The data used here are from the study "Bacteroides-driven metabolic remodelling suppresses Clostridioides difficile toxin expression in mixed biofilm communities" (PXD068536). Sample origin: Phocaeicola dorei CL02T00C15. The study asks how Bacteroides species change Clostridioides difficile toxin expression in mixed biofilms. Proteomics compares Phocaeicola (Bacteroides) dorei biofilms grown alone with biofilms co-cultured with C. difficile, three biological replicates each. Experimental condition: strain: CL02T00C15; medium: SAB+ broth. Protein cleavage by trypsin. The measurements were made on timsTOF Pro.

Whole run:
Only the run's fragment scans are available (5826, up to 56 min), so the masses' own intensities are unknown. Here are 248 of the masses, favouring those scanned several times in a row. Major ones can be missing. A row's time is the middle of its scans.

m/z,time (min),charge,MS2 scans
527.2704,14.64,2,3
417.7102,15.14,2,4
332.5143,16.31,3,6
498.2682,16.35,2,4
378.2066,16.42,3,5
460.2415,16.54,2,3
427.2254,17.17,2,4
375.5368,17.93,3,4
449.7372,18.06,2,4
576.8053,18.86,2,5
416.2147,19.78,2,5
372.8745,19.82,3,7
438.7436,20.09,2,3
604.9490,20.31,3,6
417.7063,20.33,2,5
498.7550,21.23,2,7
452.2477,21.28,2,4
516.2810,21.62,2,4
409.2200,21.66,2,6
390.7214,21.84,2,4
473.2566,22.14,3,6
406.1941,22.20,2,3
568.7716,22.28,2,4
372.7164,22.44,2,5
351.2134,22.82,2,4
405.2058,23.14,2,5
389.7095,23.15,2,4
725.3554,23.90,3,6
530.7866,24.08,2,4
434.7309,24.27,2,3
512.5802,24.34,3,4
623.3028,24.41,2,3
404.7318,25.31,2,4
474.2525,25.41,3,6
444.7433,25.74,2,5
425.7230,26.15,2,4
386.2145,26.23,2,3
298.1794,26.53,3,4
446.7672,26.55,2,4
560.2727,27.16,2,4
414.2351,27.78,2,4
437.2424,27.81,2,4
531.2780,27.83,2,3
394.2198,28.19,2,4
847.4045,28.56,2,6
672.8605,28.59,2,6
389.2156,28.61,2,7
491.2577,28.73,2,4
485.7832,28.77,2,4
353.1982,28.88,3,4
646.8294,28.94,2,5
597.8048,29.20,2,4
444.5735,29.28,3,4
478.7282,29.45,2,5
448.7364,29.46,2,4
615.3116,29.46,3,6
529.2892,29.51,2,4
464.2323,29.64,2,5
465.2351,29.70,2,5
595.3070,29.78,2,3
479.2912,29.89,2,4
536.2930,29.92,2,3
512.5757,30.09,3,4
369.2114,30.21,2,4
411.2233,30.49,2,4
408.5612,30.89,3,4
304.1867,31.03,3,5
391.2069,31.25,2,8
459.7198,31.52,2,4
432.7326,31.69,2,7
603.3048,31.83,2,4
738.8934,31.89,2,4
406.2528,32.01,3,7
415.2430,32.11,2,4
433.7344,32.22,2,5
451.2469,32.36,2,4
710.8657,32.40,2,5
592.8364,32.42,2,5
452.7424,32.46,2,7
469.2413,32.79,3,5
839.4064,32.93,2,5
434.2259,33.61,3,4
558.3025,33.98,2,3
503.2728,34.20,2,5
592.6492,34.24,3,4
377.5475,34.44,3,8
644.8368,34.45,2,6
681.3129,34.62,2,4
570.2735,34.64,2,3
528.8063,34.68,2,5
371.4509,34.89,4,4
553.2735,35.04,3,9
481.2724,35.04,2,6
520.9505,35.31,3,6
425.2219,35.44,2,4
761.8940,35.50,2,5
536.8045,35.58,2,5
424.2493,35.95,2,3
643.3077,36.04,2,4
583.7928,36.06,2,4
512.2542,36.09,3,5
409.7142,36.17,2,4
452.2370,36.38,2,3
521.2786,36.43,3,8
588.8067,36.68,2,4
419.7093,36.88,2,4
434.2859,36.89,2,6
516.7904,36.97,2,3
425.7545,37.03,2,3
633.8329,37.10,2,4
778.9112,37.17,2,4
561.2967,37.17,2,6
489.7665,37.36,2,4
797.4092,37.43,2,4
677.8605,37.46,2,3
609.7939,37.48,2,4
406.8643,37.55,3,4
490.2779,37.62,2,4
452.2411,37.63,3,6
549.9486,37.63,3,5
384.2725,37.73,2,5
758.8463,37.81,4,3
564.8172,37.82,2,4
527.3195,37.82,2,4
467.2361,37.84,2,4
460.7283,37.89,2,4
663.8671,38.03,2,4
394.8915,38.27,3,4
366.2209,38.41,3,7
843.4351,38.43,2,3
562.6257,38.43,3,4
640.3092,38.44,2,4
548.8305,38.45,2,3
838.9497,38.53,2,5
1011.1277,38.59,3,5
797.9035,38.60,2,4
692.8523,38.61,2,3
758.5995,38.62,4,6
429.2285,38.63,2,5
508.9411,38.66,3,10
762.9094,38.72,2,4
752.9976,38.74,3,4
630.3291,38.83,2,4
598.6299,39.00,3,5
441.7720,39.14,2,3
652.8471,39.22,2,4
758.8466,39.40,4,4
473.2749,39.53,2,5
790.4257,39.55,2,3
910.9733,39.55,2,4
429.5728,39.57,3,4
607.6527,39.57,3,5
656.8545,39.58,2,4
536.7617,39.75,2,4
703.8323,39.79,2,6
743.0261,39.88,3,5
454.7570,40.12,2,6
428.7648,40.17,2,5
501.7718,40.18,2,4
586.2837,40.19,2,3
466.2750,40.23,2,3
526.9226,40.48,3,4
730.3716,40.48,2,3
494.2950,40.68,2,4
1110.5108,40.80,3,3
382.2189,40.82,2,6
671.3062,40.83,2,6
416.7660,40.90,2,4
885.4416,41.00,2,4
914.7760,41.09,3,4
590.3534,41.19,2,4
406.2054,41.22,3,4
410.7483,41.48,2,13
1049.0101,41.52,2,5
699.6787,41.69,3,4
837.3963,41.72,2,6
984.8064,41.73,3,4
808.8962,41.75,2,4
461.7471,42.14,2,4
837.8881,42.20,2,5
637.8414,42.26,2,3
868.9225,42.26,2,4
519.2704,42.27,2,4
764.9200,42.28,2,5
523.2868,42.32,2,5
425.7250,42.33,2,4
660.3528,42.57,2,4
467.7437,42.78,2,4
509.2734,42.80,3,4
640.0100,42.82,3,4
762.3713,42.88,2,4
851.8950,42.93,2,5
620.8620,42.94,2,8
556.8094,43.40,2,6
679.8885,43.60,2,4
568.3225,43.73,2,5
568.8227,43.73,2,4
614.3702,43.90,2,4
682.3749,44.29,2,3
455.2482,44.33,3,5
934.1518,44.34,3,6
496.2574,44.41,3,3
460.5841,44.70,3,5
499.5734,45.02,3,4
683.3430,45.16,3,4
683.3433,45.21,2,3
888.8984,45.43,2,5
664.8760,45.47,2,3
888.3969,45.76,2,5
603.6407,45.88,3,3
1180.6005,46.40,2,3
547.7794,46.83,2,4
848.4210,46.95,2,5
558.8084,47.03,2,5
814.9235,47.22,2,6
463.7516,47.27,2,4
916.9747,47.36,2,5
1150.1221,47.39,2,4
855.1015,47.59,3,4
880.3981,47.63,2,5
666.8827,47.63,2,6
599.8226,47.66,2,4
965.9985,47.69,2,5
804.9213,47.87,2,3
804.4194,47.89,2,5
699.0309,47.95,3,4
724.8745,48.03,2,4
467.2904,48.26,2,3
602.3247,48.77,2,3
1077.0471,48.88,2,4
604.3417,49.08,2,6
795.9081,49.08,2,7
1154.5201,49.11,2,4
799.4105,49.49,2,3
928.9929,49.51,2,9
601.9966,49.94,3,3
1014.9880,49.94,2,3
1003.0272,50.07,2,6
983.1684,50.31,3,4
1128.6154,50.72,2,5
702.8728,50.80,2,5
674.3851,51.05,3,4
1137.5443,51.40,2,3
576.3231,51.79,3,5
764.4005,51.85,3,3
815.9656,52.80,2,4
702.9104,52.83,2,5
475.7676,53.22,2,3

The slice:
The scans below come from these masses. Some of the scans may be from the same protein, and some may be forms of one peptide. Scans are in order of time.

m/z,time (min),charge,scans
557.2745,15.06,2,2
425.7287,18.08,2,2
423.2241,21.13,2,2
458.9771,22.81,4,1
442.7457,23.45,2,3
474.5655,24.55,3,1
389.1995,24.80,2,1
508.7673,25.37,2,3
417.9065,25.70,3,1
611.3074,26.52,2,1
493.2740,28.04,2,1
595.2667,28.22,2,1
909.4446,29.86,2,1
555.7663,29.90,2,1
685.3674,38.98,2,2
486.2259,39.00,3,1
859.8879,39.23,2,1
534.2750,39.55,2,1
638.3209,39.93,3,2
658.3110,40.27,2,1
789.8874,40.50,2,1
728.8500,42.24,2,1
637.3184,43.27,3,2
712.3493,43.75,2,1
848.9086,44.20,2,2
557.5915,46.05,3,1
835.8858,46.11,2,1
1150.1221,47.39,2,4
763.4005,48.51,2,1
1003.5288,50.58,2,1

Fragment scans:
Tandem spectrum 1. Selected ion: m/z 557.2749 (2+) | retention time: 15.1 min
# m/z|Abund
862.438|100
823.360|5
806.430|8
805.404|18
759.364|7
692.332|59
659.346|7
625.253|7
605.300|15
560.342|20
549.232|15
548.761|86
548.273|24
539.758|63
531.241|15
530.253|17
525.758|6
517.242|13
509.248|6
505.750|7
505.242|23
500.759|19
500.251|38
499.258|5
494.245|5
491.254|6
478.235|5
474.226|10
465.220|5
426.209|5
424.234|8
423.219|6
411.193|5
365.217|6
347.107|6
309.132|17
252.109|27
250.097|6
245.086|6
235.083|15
Fragment annotation: 235.083: b2-17 | 252.109: b2 | 309.132: b3 | 474.226: y4-17 | 491.254: y4 | 500.251: y10^2 | 509.248: b5 | 548.273: y5 | 548.761: precursor-17^2 | 549.232: b6-17 | 605.300: y6 | 692.332: y7 | 805.404: y8 | 862.438: y9
Candidates, best first:
#1 NHGISGGNTTR (confidence 99%)
From: S9 family peptidase (QNN11_06505, A0AA95KX61)

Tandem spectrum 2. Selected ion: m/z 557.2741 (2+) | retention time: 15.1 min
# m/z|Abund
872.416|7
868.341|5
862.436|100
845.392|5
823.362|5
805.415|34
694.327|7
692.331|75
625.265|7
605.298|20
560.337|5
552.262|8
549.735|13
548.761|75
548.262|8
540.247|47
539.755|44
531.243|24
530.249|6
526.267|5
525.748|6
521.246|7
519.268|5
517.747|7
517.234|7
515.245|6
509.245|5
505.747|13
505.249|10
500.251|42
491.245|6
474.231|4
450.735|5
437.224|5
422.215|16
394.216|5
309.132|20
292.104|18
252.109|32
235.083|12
Same precursor as scan 1 and at about the same time. Recurring here: scan 1's b2, b3, b5, y6, y7, y8, y9 and y10^2.
Fragment annotation: 235.083: b2-17 | 252.109: b2 | 292.104: b3-17 | 309.132: b3 | 394.216: a4 | 422.215: b4 | 474.231: y4-17 | 500.251: y10^2 | 509.245: b5 | 548.262: precursor-18^2 | 548.761: precursor-17^2 | 605.298: y6 | 692.331: y7 | 805.415: y8 | 862.436: y9
Candidates, best first:
#1 NHGISGGNTTR (confidence 99%)
From: S9 family peptidase (QNN11_06505, A0AA95KX61)

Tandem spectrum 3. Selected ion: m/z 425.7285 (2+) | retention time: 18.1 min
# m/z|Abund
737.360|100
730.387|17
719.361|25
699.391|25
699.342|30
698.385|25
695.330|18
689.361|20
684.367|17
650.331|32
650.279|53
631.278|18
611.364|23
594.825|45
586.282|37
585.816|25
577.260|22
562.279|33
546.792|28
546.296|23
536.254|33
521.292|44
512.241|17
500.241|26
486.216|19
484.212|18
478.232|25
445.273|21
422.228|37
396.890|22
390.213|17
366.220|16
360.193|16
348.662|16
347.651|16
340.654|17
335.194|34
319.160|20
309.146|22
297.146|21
Fragment annotation: 335.194: y3 | 422.228: y4 | 521.292: y5 | 650.331: y6 | 719.361: y7-18 | 737.360: y7
Candidates, best first:
#1 LSEVSTSK (confidence 99%)
From: SusD/RagB family nutrient-binding outer membrane lipoprotein (CE91St7_06580, A0A076IYF5)

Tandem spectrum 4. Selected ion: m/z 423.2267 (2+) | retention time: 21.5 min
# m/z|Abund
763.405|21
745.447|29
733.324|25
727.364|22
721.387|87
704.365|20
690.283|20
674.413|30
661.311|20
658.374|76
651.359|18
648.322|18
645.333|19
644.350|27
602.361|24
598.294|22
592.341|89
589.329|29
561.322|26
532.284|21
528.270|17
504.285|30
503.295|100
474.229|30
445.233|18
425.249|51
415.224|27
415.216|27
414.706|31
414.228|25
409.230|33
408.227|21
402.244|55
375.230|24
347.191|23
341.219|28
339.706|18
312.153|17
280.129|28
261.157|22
Fragment annotation: 402.244: y3 | 414.228: precursor-18^2 | 414.706: precursor-17^2 | 503.295: y4 | 602.361: y5
Candidates, best first:
#1 ENVTINR (confidence 95%)
From: Acyl-ACP--UDP-N-acetylglucosamine O-acyltransferase (lpxA, A0A5C6KTL6)

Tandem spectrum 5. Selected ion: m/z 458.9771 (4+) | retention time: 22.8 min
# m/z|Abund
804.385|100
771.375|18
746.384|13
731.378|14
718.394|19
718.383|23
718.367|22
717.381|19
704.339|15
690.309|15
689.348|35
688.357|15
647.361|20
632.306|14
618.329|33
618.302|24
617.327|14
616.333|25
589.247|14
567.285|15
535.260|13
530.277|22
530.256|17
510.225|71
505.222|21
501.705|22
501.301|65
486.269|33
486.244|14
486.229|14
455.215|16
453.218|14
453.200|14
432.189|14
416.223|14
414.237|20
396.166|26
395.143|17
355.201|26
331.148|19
Fragment annotation: 355.201: int PEK | 396.166: b7^2 | 501.301: y4 | 501.705: b9-17^2 | 510.225: b9^2 | 589.247: b5 | 616.333: y5 | 717.381: y6
Candidates, best first:
#1 NHAEHAMLDPTDPEKK (confidence 90%)
From: SusD/RagB family nutrient-binding outer membrane lipoprotein (CE91St7_06580, A0A076IYF5)

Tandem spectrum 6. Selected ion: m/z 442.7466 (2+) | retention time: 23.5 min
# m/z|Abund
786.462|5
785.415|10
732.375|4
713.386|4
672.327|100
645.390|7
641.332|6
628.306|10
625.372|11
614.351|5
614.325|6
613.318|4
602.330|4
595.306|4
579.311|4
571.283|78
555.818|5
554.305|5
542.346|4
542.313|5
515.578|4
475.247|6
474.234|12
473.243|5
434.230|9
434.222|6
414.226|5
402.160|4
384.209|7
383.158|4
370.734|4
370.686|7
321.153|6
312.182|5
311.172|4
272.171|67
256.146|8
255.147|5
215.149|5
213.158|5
Fragment annotation: 213.158: b2 | 255.147: y2-17 | 272.171: y2 | 384.209: y7-18^2 | 434.230: precursor-17^2 | 474.234: y4 | 571.283: y5 | 595.306: b6-18 | 613.318: b6 | 672.327: y6 | 785.415: y7
Candidates, best first:
#1 VITPSDPR (confidence 99%)
From: Membrane protein (CE91St7_30020, A0A076IKJ9)

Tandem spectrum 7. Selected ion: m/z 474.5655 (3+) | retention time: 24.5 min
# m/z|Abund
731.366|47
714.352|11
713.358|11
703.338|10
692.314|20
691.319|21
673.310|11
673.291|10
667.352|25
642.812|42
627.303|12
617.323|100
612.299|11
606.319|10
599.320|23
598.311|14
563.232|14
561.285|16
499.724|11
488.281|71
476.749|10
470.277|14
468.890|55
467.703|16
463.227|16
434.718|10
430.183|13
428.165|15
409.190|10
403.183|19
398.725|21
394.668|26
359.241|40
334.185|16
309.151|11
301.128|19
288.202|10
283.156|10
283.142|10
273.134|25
Fragment annotation: 273.134: a2 | 288.202: y2 | 301.128: b2 | 359.241: y3 | 394.668: b6-17^2 | 403.183: b6^2 | 430.183: b3-18 | 467.703: b7^2 | 468.890: precursor-17^3 | 470.277: y4-18 | 488.281: y4 | 561.285: y9^2 | 563.232: b4 | 599.320: y5-18 | 617.323: y5 | 642.812: y10^2 | 673.310: b5-18 | 691.319: b5 | 713.358: y6-18 | 731.366: y6
Candidates, best first:
#1 HYFDKNEEAIR (confidence 99%)
From: S9 family peptidase (E1I98_13925, A0A4R4GAJ1)

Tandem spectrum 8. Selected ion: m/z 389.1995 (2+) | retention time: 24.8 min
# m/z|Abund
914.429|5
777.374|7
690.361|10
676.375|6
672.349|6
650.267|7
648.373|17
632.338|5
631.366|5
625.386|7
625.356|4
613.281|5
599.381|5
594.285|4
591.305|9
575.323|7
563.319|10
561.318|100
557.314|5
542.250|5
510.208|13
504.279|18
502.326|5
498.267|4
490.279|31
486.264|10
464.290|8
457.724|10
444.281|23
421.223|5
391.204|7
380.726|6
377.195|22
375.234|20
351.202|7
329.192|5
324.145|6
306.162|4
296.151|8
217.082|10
Fragment annotation: 217.082: b2 | 306.162: y2 | 377.195: y3 | 490.279: y4 | 561.318: y5 | 672.349: y6-18 | 690.361: y6
Candidates, best first:
#1 SEALAMR (confidence 99%)
From: Membrane protein (CE91St7_30020, A0A076IKJ9)

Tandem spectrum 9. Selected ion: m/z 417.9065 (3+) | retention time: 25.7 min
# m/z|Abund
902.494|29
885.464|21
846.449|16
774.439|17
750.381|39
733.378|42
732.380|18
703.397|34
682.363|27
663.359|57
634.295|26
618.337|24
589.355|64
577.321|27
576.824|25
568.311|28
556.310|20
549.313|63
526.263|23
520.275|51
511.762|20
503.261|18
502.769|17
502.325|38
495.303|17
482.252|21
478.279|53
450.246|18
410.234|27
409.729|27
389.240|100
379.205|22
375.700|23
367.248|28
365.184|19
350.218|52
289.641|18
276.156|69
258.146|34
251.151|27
Fragment annotation: 251.151: int IH | 258.146: y2-18 | 276.156: y2 | 350.218: b3 | 375.700: b7^2 | 379.205: y7-17^2 | 389.240: y3 | 450.246: int IHQA | 478.279: b4 | 502.325: y4 | 511.762: y9-17^2 | 520.275: y9^2 | 549.313: b5 | 568.311: y10-17^2 | 576.824: y10^2 | 577.321: y10^2 13C | 589.355: y5 | 663.359: b6 | 703.397: y6 | 732.380: b7-18 | 750.381: b7 | 774.439: y7 | 846.449: b8-17 | 885.464: y8-17 | 902.494: y8
Candidates, best first:
#1 VIHQANSLIEK (confidence 99%)
From: Membrane protein (CE91St7_30020, A0A076IKJ9)

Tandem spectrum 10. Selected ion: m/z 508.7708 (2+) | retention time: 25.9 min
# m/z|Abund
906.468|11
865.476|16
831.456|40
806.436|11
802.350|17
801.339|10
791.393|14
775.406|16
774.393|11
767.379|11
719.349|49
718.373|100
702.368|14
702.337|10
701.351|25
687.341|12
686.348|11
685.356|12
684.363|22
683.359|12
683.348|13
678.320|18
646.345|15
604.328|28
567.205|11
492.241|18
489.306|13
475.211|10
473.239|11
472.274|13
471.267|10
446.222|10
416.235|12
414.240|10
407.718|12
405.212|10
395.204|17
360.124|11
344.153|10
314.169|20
Fragment annotation: 395.204: b5-18 | 407.718: y7-17^2 | 416.235: y7^2 | 472.274: y4-17 | 489.306: y4 | 604.328: y5 | 701.351: y6-17 | 718.373: y6 | 831.456: y7
Candidates, best first:
#1 GGALNDQLTK (confidence 90%)
From: SusD/RagB family nutrient-binding outer membrane lipoprotein (CE91St7_06580, A0A076IYF5)

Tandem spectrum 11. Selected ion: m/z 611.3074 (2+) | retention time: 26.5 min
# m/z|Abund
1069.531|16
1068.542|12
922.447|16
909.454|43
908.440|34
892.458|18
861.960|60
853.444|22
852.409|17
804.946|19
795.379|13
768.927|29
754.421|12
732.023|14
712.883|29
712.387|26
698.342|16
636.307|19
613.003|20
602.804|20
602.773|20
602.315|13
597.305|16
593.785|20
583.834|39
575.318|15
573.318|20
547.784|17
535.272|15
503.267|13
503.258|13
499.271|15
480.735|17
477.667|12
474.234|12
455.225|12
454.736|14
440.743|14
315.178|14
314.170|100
Fragment annotation: none made
Candidates, best first: unidentified

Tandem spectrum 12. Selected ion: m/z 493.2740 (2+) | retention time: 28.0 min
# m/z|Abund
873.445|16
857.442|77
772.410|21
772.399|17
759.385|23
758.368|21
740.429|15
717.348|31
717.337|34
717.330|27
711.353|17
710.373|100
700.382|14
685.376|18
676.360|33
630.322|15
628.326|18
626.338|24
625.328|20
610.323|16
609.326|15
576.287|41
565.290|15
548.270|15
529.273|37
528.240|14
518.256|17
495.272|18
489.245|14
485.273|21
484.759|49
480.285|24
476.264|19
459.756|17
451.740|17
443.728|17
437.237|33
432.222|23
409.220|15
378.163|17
Fragment annotation: 378.163: int FTE | 480.285: y4 | 484.759: precursor-17^2 | 609.326: y5 | 676.360: b6 | 710.373: y6 | 857.442: y7
Candidates, best first:
#1 KFTELGYK (confidence 99%)
From: S9 family peptidase (E1I98_13925, A0A4R4GAJ1)

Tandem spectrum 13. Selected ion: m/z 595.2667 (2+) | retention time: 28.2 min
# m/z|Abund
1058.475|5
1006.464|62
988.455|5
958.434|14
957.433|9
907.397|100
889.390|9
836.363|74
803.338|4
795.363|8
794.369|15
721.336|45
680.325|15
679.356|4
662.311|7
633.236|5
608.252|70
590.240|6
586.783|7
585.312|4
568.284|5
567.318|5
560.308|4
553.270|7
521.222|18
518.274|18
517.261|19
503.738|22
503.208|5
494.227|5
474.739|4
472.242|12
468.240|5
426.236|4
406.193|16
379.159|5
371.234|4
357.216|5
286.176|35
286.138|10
Fragment annotation: 517.261: y5 | 662.311: y6-18 | 680.325: y6 | 794.369: y7 | 957.433: y8 | 1058.475: y9
Candidates, best first:
#1 MTYNYPDASK (confidence 90%)
From: SusD/RagB family nutrient-binding outer membrane lipoprotein (CE91St7_06580, A0A076IYF5)

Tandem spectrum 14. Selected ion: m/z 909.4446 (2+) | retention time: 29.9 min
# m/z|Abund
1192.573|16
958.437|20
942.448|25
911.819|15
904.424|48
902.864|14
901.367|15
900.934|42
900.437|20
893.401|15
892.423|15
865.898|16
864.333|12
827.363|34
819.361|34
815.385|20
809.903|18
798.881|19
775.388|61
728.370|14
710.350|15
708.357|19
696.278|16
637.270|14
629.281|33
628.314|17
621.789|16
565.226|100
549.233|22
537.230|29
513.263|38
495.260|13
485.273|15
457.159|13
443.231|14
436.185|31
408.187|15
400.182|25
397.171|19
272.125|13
Fragment annotation: 272.125: b3 | 400.182: b5 | 485.273: a6 | 495.260: b6-18 | 513.263: b6 | 629.281: int PTETEA | 710.350: b8-18 | 728.370: b8 | 775.388: y7 | 815.385: b9 | 900.437: precursor-18^2 | 900.934: precursor-17^2 | 904.424: y8
Candidates, best first:
#1 EAAAGINTSVEPTETEAK (confidence 90%)
From: SusD/RagB family nutrient-binding outer membrane lipoprotein (CE91St7_06580, A0A076IYF5)

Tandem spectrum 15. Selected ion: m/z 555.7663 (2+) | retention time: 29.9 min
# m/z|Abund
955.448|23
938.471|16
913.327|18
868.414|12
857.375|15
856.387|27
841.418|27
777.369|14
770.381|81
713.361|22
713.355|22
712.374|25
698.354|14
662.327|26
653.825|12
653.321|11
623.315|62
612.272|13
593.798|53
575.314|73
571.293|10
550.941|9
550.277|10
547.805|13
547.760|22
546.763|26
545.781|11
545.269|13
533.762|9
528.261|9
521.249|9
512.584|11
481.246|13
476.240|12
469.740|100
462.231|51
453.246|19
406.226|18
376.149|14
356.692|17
Fragment annotation: 469.740: y9^2 | 546.763: precursor-18^2 | 623.315: y6 | 770.381: y7 | 841.418: y8 | 938.471: y9
Candidates, best first:
#1 GDPAFGYNAAK (confidence 90%)
From: SusD/RagB family nutrient-binding outer membrane lipoprotein (CE91St7_06580, A0A076IYF5)

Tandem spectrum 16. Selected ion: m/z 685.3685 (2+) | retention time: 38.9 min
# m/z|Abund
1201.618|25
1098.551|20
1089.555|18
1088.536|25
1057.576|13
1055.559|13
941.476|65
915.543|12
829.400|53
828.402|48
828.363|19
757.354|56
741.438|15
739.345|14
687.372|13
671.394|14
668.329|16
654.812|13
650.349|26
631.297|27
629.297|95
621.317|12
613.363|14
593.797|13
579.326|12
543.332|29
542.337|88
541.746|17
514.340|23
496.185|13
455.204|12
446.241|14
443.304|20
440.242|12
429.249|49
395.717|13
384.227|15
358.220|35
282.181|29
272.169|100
Fragment annotation: 272.169: y2 | 282.181: b3 | 429.249: b4 | 514.340: a5 | 542.337: b5 | 613.363: b6 | 629.297: y6 | 739.345: y7-18 | 741.438: b7 | 757.354: y7 | 828.402: y8 | 941.476: y9 | 1088.536: y10 | 1098.551: b11 | 1201.618: y11
Candidates, best first:
#1 APLFIAQGANDPR (confidence 99%)
From: S9 family peptidase (E1I98_13925, A0A4R4GAJ1)

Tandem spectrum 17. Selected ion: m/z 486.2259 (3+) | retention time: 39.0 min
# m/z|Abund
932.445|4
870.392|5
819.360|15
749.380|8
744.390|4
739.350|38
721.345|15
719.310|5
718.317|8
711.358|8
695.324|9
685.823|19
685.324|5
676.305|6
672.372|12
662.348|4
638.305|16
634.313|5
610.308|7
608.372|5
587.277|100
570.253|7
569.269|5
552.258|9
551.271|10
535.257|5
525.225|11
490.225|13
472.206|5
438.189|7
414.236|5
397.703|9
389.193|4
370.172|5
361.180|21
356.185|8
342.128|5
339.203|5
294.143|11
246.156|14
Fragment annotation: 246.156: y2 | 294.143: y5^2 | 342.128: int PED | 361.180: y3 | 438.189: int GGWH | 490.225: y4 | 525.225: b5 | 535.257: y9^2 | 569.269: y5-18 | 570.253: y5-17 | 587.277: y5 | 610.308: a6 | 638.305: b6 | 676.305: y12-18^2 | 685.324: y12^2 | 711.358: a7 | 718.317: y6 | 721.345: b7-18 | 739.350: b7 | 819.360: y7 | 870.392: b8 | 932.445: y8
Candidates, best first:
#1 SGGWHLTMPEDAR (confidence 99%)
From: Membrane protein (CE91St7_30020, A0A076IKJ9)

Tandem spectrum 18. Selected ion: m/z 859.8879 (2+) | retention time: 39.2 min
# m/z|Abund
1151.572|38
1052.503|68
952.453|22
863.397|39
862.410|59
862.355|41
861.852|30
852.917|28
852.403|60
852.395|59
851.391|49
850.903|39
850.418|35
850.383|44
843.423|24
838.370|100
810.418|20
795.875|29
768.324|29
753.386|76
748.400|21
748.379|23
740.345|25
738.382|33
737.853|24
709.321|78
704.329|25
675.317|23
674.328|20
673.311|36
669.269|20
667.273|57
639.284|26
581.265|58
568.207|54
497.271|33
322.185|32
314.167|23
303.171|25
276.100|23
Fragment annotation: none made
Candidates, best first: unassigned

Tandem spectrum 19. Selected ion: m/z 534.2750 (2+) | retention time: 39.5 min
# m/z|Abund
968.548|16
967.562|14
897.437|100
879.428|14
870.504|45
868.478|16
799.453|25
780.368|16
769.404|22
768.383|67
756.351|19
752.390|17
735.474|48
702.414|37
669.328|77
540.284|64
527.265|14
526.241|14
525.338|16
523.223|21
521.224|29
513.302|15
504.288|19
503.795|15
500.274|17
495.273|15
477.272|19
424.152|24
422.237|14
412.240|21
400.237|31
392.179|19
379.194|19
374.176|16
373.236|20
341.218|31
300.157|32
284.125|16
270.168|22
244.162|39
Fragment annotation: 300.157: b3 | 392.179: int VEY | 424.152: int EYM | 521.224: int EVEY | 523.223: int VEYM | 540.284: y4 | 669.328: y5 | 768.383: y6 | 879.428: y7-18 | 897.437: y7
Candidates, best first:
#1 GIEVEYMVK (confidence 99%)
From: S9 family peptidase (E1I98_13925, A0A4R4GAJ1)

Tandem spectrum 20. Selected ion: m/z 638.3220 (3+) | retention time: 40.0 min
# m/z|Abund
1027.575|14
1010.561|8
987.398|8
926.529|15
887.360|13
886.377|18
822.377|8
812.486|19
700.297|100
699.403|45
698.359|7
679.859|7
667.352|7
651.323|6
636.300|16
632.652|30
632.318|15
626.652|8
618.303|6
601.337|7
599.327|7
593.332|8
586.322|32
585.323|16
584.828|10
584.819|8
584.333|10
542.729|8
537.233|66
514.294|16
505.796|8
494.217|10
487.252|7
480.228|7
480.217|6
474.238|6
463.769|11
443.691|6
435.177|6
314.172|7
Fragment annotation: 435.177: y7-17^2 | 443.691: y7^2 | 463.769: b8^2 | 480.217: y4 | 487.252: b4 | 494.217: y8^2 | 514.294: b9^2 | 537.233: y5 | 542.729: y9-17^2 | 586.322: b5 | 632.318: precursor-18^3 | 632.652: precursor-18^3 13C | 636.300: y6-64 | 679.859: b11-18^2 | 699.403: b6 | 700.297: y6 | 812.486: b7 | 822.377: y7-64 | 886.377: y7 | 926.529: b8 | 1010.561: b9-17 | 1027.575: b9
Candidates, best first:
#1 TKEQVILNTWYGGEM[Oxidation]K (confidence 99%)
From: Phosphoenolpyruvate carboxykinase (ATP) (pckA, A0A5C6KYV7)

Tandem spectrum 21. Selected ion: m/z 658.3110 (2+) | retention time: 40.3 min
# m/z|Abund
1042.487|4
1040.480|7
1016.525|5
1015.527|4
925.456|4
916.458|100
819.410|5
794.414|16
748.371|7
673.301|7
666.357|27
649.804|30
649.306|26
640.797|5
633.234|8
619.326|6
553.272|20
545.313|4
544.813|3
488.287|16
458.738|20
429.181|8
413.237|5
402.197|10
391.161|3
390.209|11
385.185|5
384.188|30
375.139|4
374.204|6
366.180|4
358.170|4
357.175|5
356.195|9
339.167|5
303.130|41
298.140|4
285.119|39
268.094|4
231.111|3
Fragment annotation: 390.209: y3 | 391.161: b3 | 553.272: y4 | 633.234: b5-17 | 649.306: precursor-18^2 | 649.804: precursor-18^2 13C | 666.357: y5 | 794.414: y6 | 925.456: y7 | 1040.480: y8
Candidates, best first:
#1 QFDMQIYTNR (confidence 99%)
From: S9 family peptidase (QNN11_06505, A0AA95KX61)

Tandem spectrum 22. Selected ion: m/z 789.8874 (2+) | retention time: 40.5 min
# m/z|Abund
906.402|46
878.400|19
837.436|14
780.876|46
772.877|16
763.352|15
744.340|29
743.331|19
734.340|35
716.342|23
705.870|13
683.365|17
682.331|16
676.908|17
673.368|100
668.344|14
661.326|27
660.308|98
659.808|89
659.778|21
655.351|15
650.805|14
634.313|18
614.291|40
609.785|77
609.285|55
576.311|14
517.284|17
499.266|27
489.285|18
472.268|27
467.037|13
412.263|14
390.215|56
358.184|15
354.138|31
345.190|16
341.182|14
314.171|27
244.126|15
Fragment annotation: 390.215: y3 | 489.285: y4 | 499.266: b4 | 576.311: y5 | 609.285: y10^2 | 609.785: y10^2 13C | 614.291: b5 | 650.805: y11-18^2 | 655.351: y6-18 | 659.808: y11^2 | 660.308: y11^2 13C | 673.368: y6 | 743.331: b6 | 780.876: precursor-18^2 | 878.400: a7 | 906.402: b7
Candidates, best first:
#1 LFTHDEYPSVWGK (confidence 99%)
From: Membrane protein (CE91St7_30020, A0A076IKJ9)

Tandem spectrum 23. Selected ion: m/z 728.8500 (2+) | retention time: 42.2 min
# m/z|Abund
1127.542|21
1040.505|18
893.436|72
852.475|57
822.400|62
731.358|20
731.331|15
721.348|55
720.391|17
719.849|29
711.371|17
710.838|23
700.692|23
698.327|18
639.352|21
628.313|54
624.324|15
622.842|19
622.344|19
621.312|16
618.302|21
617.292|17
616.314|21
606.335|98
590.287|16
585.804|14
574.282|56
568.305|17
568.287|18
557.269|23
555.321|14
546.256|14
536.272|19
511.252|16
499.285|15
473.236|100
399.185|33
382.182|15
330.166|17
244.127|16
Fragment annotation: 244.127: y2-17 | 330.166: b3 | 399.185: b4-18 | 473.236: y4 | 546.256: b5-18 | 574.282: y5 | 617.292: b6-18 | 719.849: precursor-18^2 | 721.348: y6 | 822.400: y7 | 893.436: y8 | 1040.505: y9 | 1127.542: y10
Candidates, best first:
#1 ETVSFATFTPDNK (confidence 99%)
From: S9 family peptidase (E1I98_13925, A0A4R4GAJ1)

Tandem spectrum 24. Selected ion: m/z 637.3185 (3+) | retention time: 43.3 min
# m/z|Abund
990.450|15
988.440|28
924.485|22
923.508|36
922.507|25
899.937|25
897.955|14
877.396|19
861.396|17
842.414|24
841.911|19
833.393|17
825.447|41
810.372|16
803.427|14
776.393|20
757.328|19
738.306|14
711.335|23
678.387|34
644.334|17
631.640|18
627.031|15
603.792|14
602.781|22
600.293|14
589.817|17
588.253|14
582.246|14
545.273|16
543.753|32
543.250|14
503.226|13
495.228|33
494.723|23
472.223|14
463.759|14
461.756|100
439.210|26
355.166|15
Fragment annotation: 461.756: y8^2 | 494.723: b8^2 | 503.226: int NMKE | 543.250: b9^2 | 631.640: precursor-17^3 | 678.387: y6 | 776.393: y13^2 | 825.447: y7 | 833.393: y14-17^2 | 841.911: y14^2 | 842.414: y14^2 13C | 922.507: y8 | 988.440: b8
Candidates, best first:
#1 LNMKEEDQPFMTVSLK (confidence 90%)
From: Biopolymer transporter ExbD (CE91St7_22840, A0A076J5A3)

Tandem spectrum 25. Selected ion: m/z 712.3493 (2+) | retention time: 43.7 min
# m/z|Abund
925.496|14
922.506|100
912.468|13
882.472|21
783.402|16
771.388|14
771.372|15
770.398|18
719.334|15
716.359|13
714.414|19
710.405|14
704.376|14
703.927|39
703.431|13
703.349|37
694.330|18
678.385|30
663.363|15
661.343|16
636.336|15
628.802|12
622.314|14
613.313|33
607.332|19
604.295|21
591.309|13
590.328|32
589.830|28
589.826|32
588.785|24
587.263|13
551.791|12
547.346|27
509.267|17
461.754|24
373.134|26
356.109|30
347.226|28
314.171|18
Relative to scan 24, this peptide measures about 486.25 Da lighter. Shared peaks include that scan's y6, y8 and y8^2.
Fragment annotation: 347.226: y3 | 356.109: b3-18 | 373.134: int EDQ | 461.754: y8^2 | 547.346: y5 | 678.385: y6 | 703.349: precursor-18^2 | 922.506: y8
Candidates, best first:
#1 EEDQPFMTVSLK (confidence 90%)
From: Biopolymer transporter ExbD (CE91St7_22840, A0A076J5A3)

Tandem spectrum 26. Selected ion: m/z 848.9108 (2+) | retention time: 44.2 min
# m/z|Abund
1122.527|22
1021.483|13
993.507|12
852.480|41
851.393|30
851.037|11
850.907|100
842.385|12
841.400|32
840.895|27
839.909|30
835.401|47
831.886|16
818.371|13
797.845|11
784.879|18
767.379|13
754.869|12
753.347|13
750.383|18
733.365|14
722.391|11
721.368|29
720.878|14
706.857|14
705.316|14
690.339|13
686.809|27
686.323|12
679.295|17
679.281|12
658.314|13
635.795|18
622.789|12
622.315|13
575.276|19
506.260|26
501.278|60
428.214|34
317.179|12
Fragment annotation: 428.214: b4 | 501.278: y5 | 575.276: b5 | 658.314: b6-18 | 690.339: y12-18^2 | 721.368: y7 | 818.371: y8-17 | 835.401: y8 | 839.909: precursor-18^2 | 1021.483: y9 | 1122.527: y10
Candidates, best first:
#1 IDAQFTWNGYPAGTR (confidence 90%)
From: SusD/RagB family nutrient-binding outer membrane lipoprotein (CE91St7_06580, A0A076IYF5)

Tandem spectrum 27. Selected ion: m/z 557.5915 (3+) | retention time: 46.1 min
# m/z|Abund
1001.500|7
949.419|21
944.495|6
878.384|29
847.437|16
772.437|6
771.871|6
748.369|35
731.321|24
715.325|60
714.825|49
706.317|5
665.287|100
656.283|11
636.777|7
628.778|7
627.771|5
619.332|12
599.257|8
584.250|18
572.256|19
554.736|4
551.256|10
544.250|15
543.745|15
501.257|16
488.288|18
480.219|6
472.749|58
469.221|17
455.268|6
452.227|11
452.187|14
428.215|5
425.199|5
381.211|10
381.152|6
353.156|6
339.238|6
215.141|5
Fragment annotation: 215.141: a2 | 381.152: int GEGH | 381.211: b4-18 | 469.221: y3 | 543.745: y8^2 | 544.250: y8^2 13C | 572.256: y9^2 | 584.250: y4 | 627.771: y10-18^2 | 636.777: y10^2 | 656.283: y11-18^2 | 665.287: y11^2 | 706.317: y12-17^2 | 714.825: y12^2 | 715.325: y12^2 13C | 731.321: y5 | 878.384: y6 | 949.419: y7
Candidates, best first:
#1 ELVGEGHAFFDYMR (confidence 99%)
From: Membrane protein (CE91St7_30020, A0A076IKJ9)

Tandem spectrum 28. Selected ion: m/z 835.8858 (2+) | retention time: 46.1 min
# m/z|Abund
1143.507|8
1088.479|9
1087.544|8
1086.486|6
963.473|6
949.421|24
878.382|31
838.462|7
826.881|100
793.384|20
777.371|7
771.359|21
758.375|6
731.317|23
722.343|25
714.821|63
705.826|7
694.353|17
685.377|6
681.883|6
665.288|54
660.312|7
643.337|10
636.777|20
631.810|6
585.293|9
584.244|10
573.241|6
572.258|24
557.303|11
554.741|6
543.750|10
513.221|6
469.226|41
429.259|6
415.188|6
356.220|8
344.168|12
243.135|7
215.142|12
The same neutral mass as scan 27, at another charge and at about the same time. The peaks in common include that scan's y5, y6, y7, y8^2, y9^2, y10^2, y11^2 and y12^2.
Fragment annotation: 215.142: a2 | 243.135: b2 | 469.226: y3 | 543.750: y8^2 | 572.258: y9^2 | 584.244: y4 | 585.293: b6 | 636.777: y10^2 | 665.288: y11^2 | 694.353: a7 | 705.826: y12-18^2 | 714.821: y12^2 | 722.343: b7 | 731.317: y5 | 771.359: y13^2 | 793.384: b8 | 826.881: precursor-18^2 | 878.382: y6 | 949.421: y7 | 1086.486: y8 | 1143.507: y9
Candidates, best first:
#1 ELVGEGHAFFDYMR (confidence 99%)
From: Membrane protein (CE91St7_30020, A0A076IKJ9)

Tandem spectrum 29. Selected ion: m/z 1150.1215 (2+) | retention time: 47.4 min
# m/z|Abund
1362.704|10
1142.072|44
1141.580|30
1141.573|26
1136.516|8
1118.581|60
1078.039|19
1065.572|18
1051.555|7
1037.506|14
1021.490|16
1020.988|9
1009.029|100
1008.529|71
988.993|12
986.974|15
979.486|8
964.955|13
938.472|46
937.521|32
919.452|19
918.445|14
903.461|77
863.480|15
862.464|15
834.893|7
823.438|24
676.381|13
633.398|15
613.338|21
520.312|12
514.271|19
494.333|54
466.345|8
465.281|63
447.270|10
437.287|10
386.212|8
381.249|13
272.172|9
Fragment annotation: 272.172: y2 | 381.249: b4 | 386.212: y3 | 494.333: b5 | 514.271: y4 | 613.338: y5 | 823.438: y7-17 | 903.461: y16^2 | 937.521: y8 | 1008.529: y18^2 | 1009.029: y18^2 13C | 1051.555: y9
Candidates, best first:
#1 VALPIPQTEIDANPNIVQNPR (confidence 90%)
From: Membrane protein (CE91St7_30020, A0A076IKJ9)

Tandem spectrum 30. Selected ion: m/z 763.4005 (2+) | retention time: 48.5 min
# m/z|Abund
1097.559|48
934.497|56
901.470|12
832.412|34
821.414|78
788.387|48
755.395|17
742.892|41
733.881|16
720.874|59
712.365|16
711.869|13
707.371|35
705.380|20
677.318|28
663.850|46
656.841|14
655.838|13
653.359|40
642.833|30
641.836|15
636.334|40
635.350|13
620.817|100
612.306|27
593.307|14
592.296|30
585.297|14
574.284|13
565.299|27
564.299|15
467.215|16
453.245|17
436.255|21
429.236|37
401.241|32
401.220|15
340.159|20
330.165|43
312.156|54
Fragment annotation: 312.156: b3-18 | 330.165: b3 | 401.241: a4 | 429.236: b4 | 436.255: y4 | 564.299: a5 | 565.299: y5 | 574.284: b5-18 | 592.296: b5 | 636.334: y6 | 705.380: b6 | 707.371: y7 | 821.414: y8 | 934.497: y9 | 1097.559: y10
Candidates, best first:
#1 LSEVYLNAAEAAFK (confidence 99%)
From: Membrane protein (CE91St7_30020, A0A076IKJ9)

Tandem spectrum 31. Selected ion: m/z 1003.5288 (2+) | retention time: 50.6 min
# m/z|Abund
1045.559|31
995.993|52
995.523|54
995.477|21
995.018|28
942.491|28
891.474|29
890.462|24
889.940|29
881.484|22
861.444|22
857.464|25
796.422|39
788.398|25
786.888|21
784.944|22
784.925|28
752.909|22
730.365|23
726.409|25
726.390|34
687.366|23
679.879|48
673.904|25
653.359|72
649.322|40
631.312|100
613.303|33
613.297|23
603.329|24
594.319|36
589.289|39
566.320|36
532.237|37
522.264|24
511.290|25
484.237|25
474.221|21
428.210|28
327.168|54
Fragment annotation: none made
Candidates, best first: no confident match

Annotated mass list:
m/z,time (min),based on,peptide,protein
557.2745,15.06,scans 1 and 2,NHGISGGNTTR,S9 family peptidase (A0AA95KX61)
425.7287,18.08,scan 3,LSEVSTSK,SusD/RagB family nutrient-binding outer membrane lipoprotein (A0A076IYF5)
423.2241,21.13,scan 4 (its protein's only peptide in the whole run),ENVTINR,lpxA (rests on one peptide)
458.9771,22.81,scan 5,NHAEHAMLDPTDPEKK,SusD/RagB family nutrient-binding outer membrane lipoprotein (A0A076IYF5)
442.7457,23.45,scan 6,VITPSDPR,Membrane protein (A0A076IKJ9)
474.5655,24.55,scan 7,HYFDKNEEAIR,S9 family peptidase (A0A4R4GAJ1)
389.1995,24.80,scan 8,SEALAMR,Membrane protein (A0A076IKJ9)
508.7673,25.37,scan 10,GGALNDQLTK,SusD/RagB family nutrient-binding outer membrane lipoprotein (A0A076IYF5)
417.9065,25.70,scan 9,VIHQANSLIEK,Membrane protein (A0A076IKJ9)
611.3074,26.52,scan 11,unknown,-
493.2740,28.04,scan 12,KFTELGYK,S9 family peptidase (A0A4R4GAJ1)
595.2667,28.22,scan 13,MTYNYPDASK,SusD/RagB family nutrient-binding outer membrane lipoprotein (A0A076IYF5)
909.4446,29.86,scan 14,EAAAGINTSVEPTETEAK,SusD/RagB family nutrient-binding outer membrane lipoprotein (A0A076IYF5)
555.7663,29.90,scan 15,GDPAFGYNAAK,SusD/RagB family nutrient-binding outer membrane lipoprotein (A0A076IYF5)
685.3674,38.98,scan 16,APLFIAQGANDPR,S9 family peptidase (A0A4R4GAJ1)
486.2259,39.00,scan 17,SGGWHLTMPEDAR,Membrane protein (A0A076IKJ9)
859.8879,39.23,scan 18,unknown,-
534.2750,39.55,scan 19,GIEVEYMVK,S9 family peptidase (A0A4R4GAJ1)
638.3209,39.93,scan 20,TKEQVILNTWYGGEM[Oxidation]K,pckA
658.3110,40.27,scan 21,QFDMQIYTNR,S9 family peptidase (A0AA95KX61)
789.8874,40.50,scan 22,LFTHDEYPSVWGK,Membrane protein (A0A076IKJ9)
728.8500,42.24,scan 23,ETVSFATFTPDNK,S9 family peptidase (A0A4R4GAJ1)
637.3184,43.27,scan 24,LNMKEEDQPFMTVSLK,Biopolymer transporter ExbD (A0A076J5A3)
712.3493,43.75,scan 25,EEDQPFMTVSLK,Biopolymer transporter ExbD (A0A076J5A3)
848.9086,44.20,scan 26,IDAQFTWNGYPAGTR,SusD/RagB family nutrient-binding outer membrane lipoprotein (A0A076IYF5)
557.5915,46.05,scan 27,ELVGEGHAFFDYMR,Membrane protein (A0A076IKJ9)
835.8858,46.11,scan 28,ELVGEGHAFFDYMR,Membrane protein (A0A076IKJ9)
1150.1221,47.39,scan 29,VALPIPQTEIDANPNIVQNPR,Membrane protein (A0A076IKJ9)
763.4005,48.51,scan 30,LSEVYLNAAEAAFK,Membrane protein (A0A076IKJ9)
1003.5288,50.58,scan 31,unknown,-

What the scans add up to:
- Scans 1, 2 and 21: 2 peptides of S9 family peptidase (QNN11_06505, A0AA95KX61). These scans cover residues 698-718 of its 733 residues.
- Scans 3, 5, 10, 13, 14, 15 and 26: 7 peptides of SusD/RagB family nutrient-binding outer membrane lipoprotein (CE91St7_06580, A0A076IYF5). These scans cover residues 181-209, 225-232, 369-384, 388-402, 526-535 and 540-549 of its 651 residues.
- Scans 6, 8, 9, 17, 22, 27, 28, 29 and 30: 8 peptides of Membrane protein (CE91St7_30020, A0A076IKJ9). These scans cover residues 114-124, 143-149, 258-270, 383-396, 437-450 and 458-499 of its 499 residues.
- Scans 7, 12, 16, 19 and 23: 5 peptides of S9 family peptidase (E1I98_13925, A0A4R4GAJ1). These scans cover residues 221-233, 296-306, 448-455, 564-576 and 593-601 of its 631 residues.
- Scans 24 and 25: 2 peptides of Biopolymer transporter ExbD (CE91St7_22840, A0A076J5A3). These scans cover residues 106-121 of its 154 residues.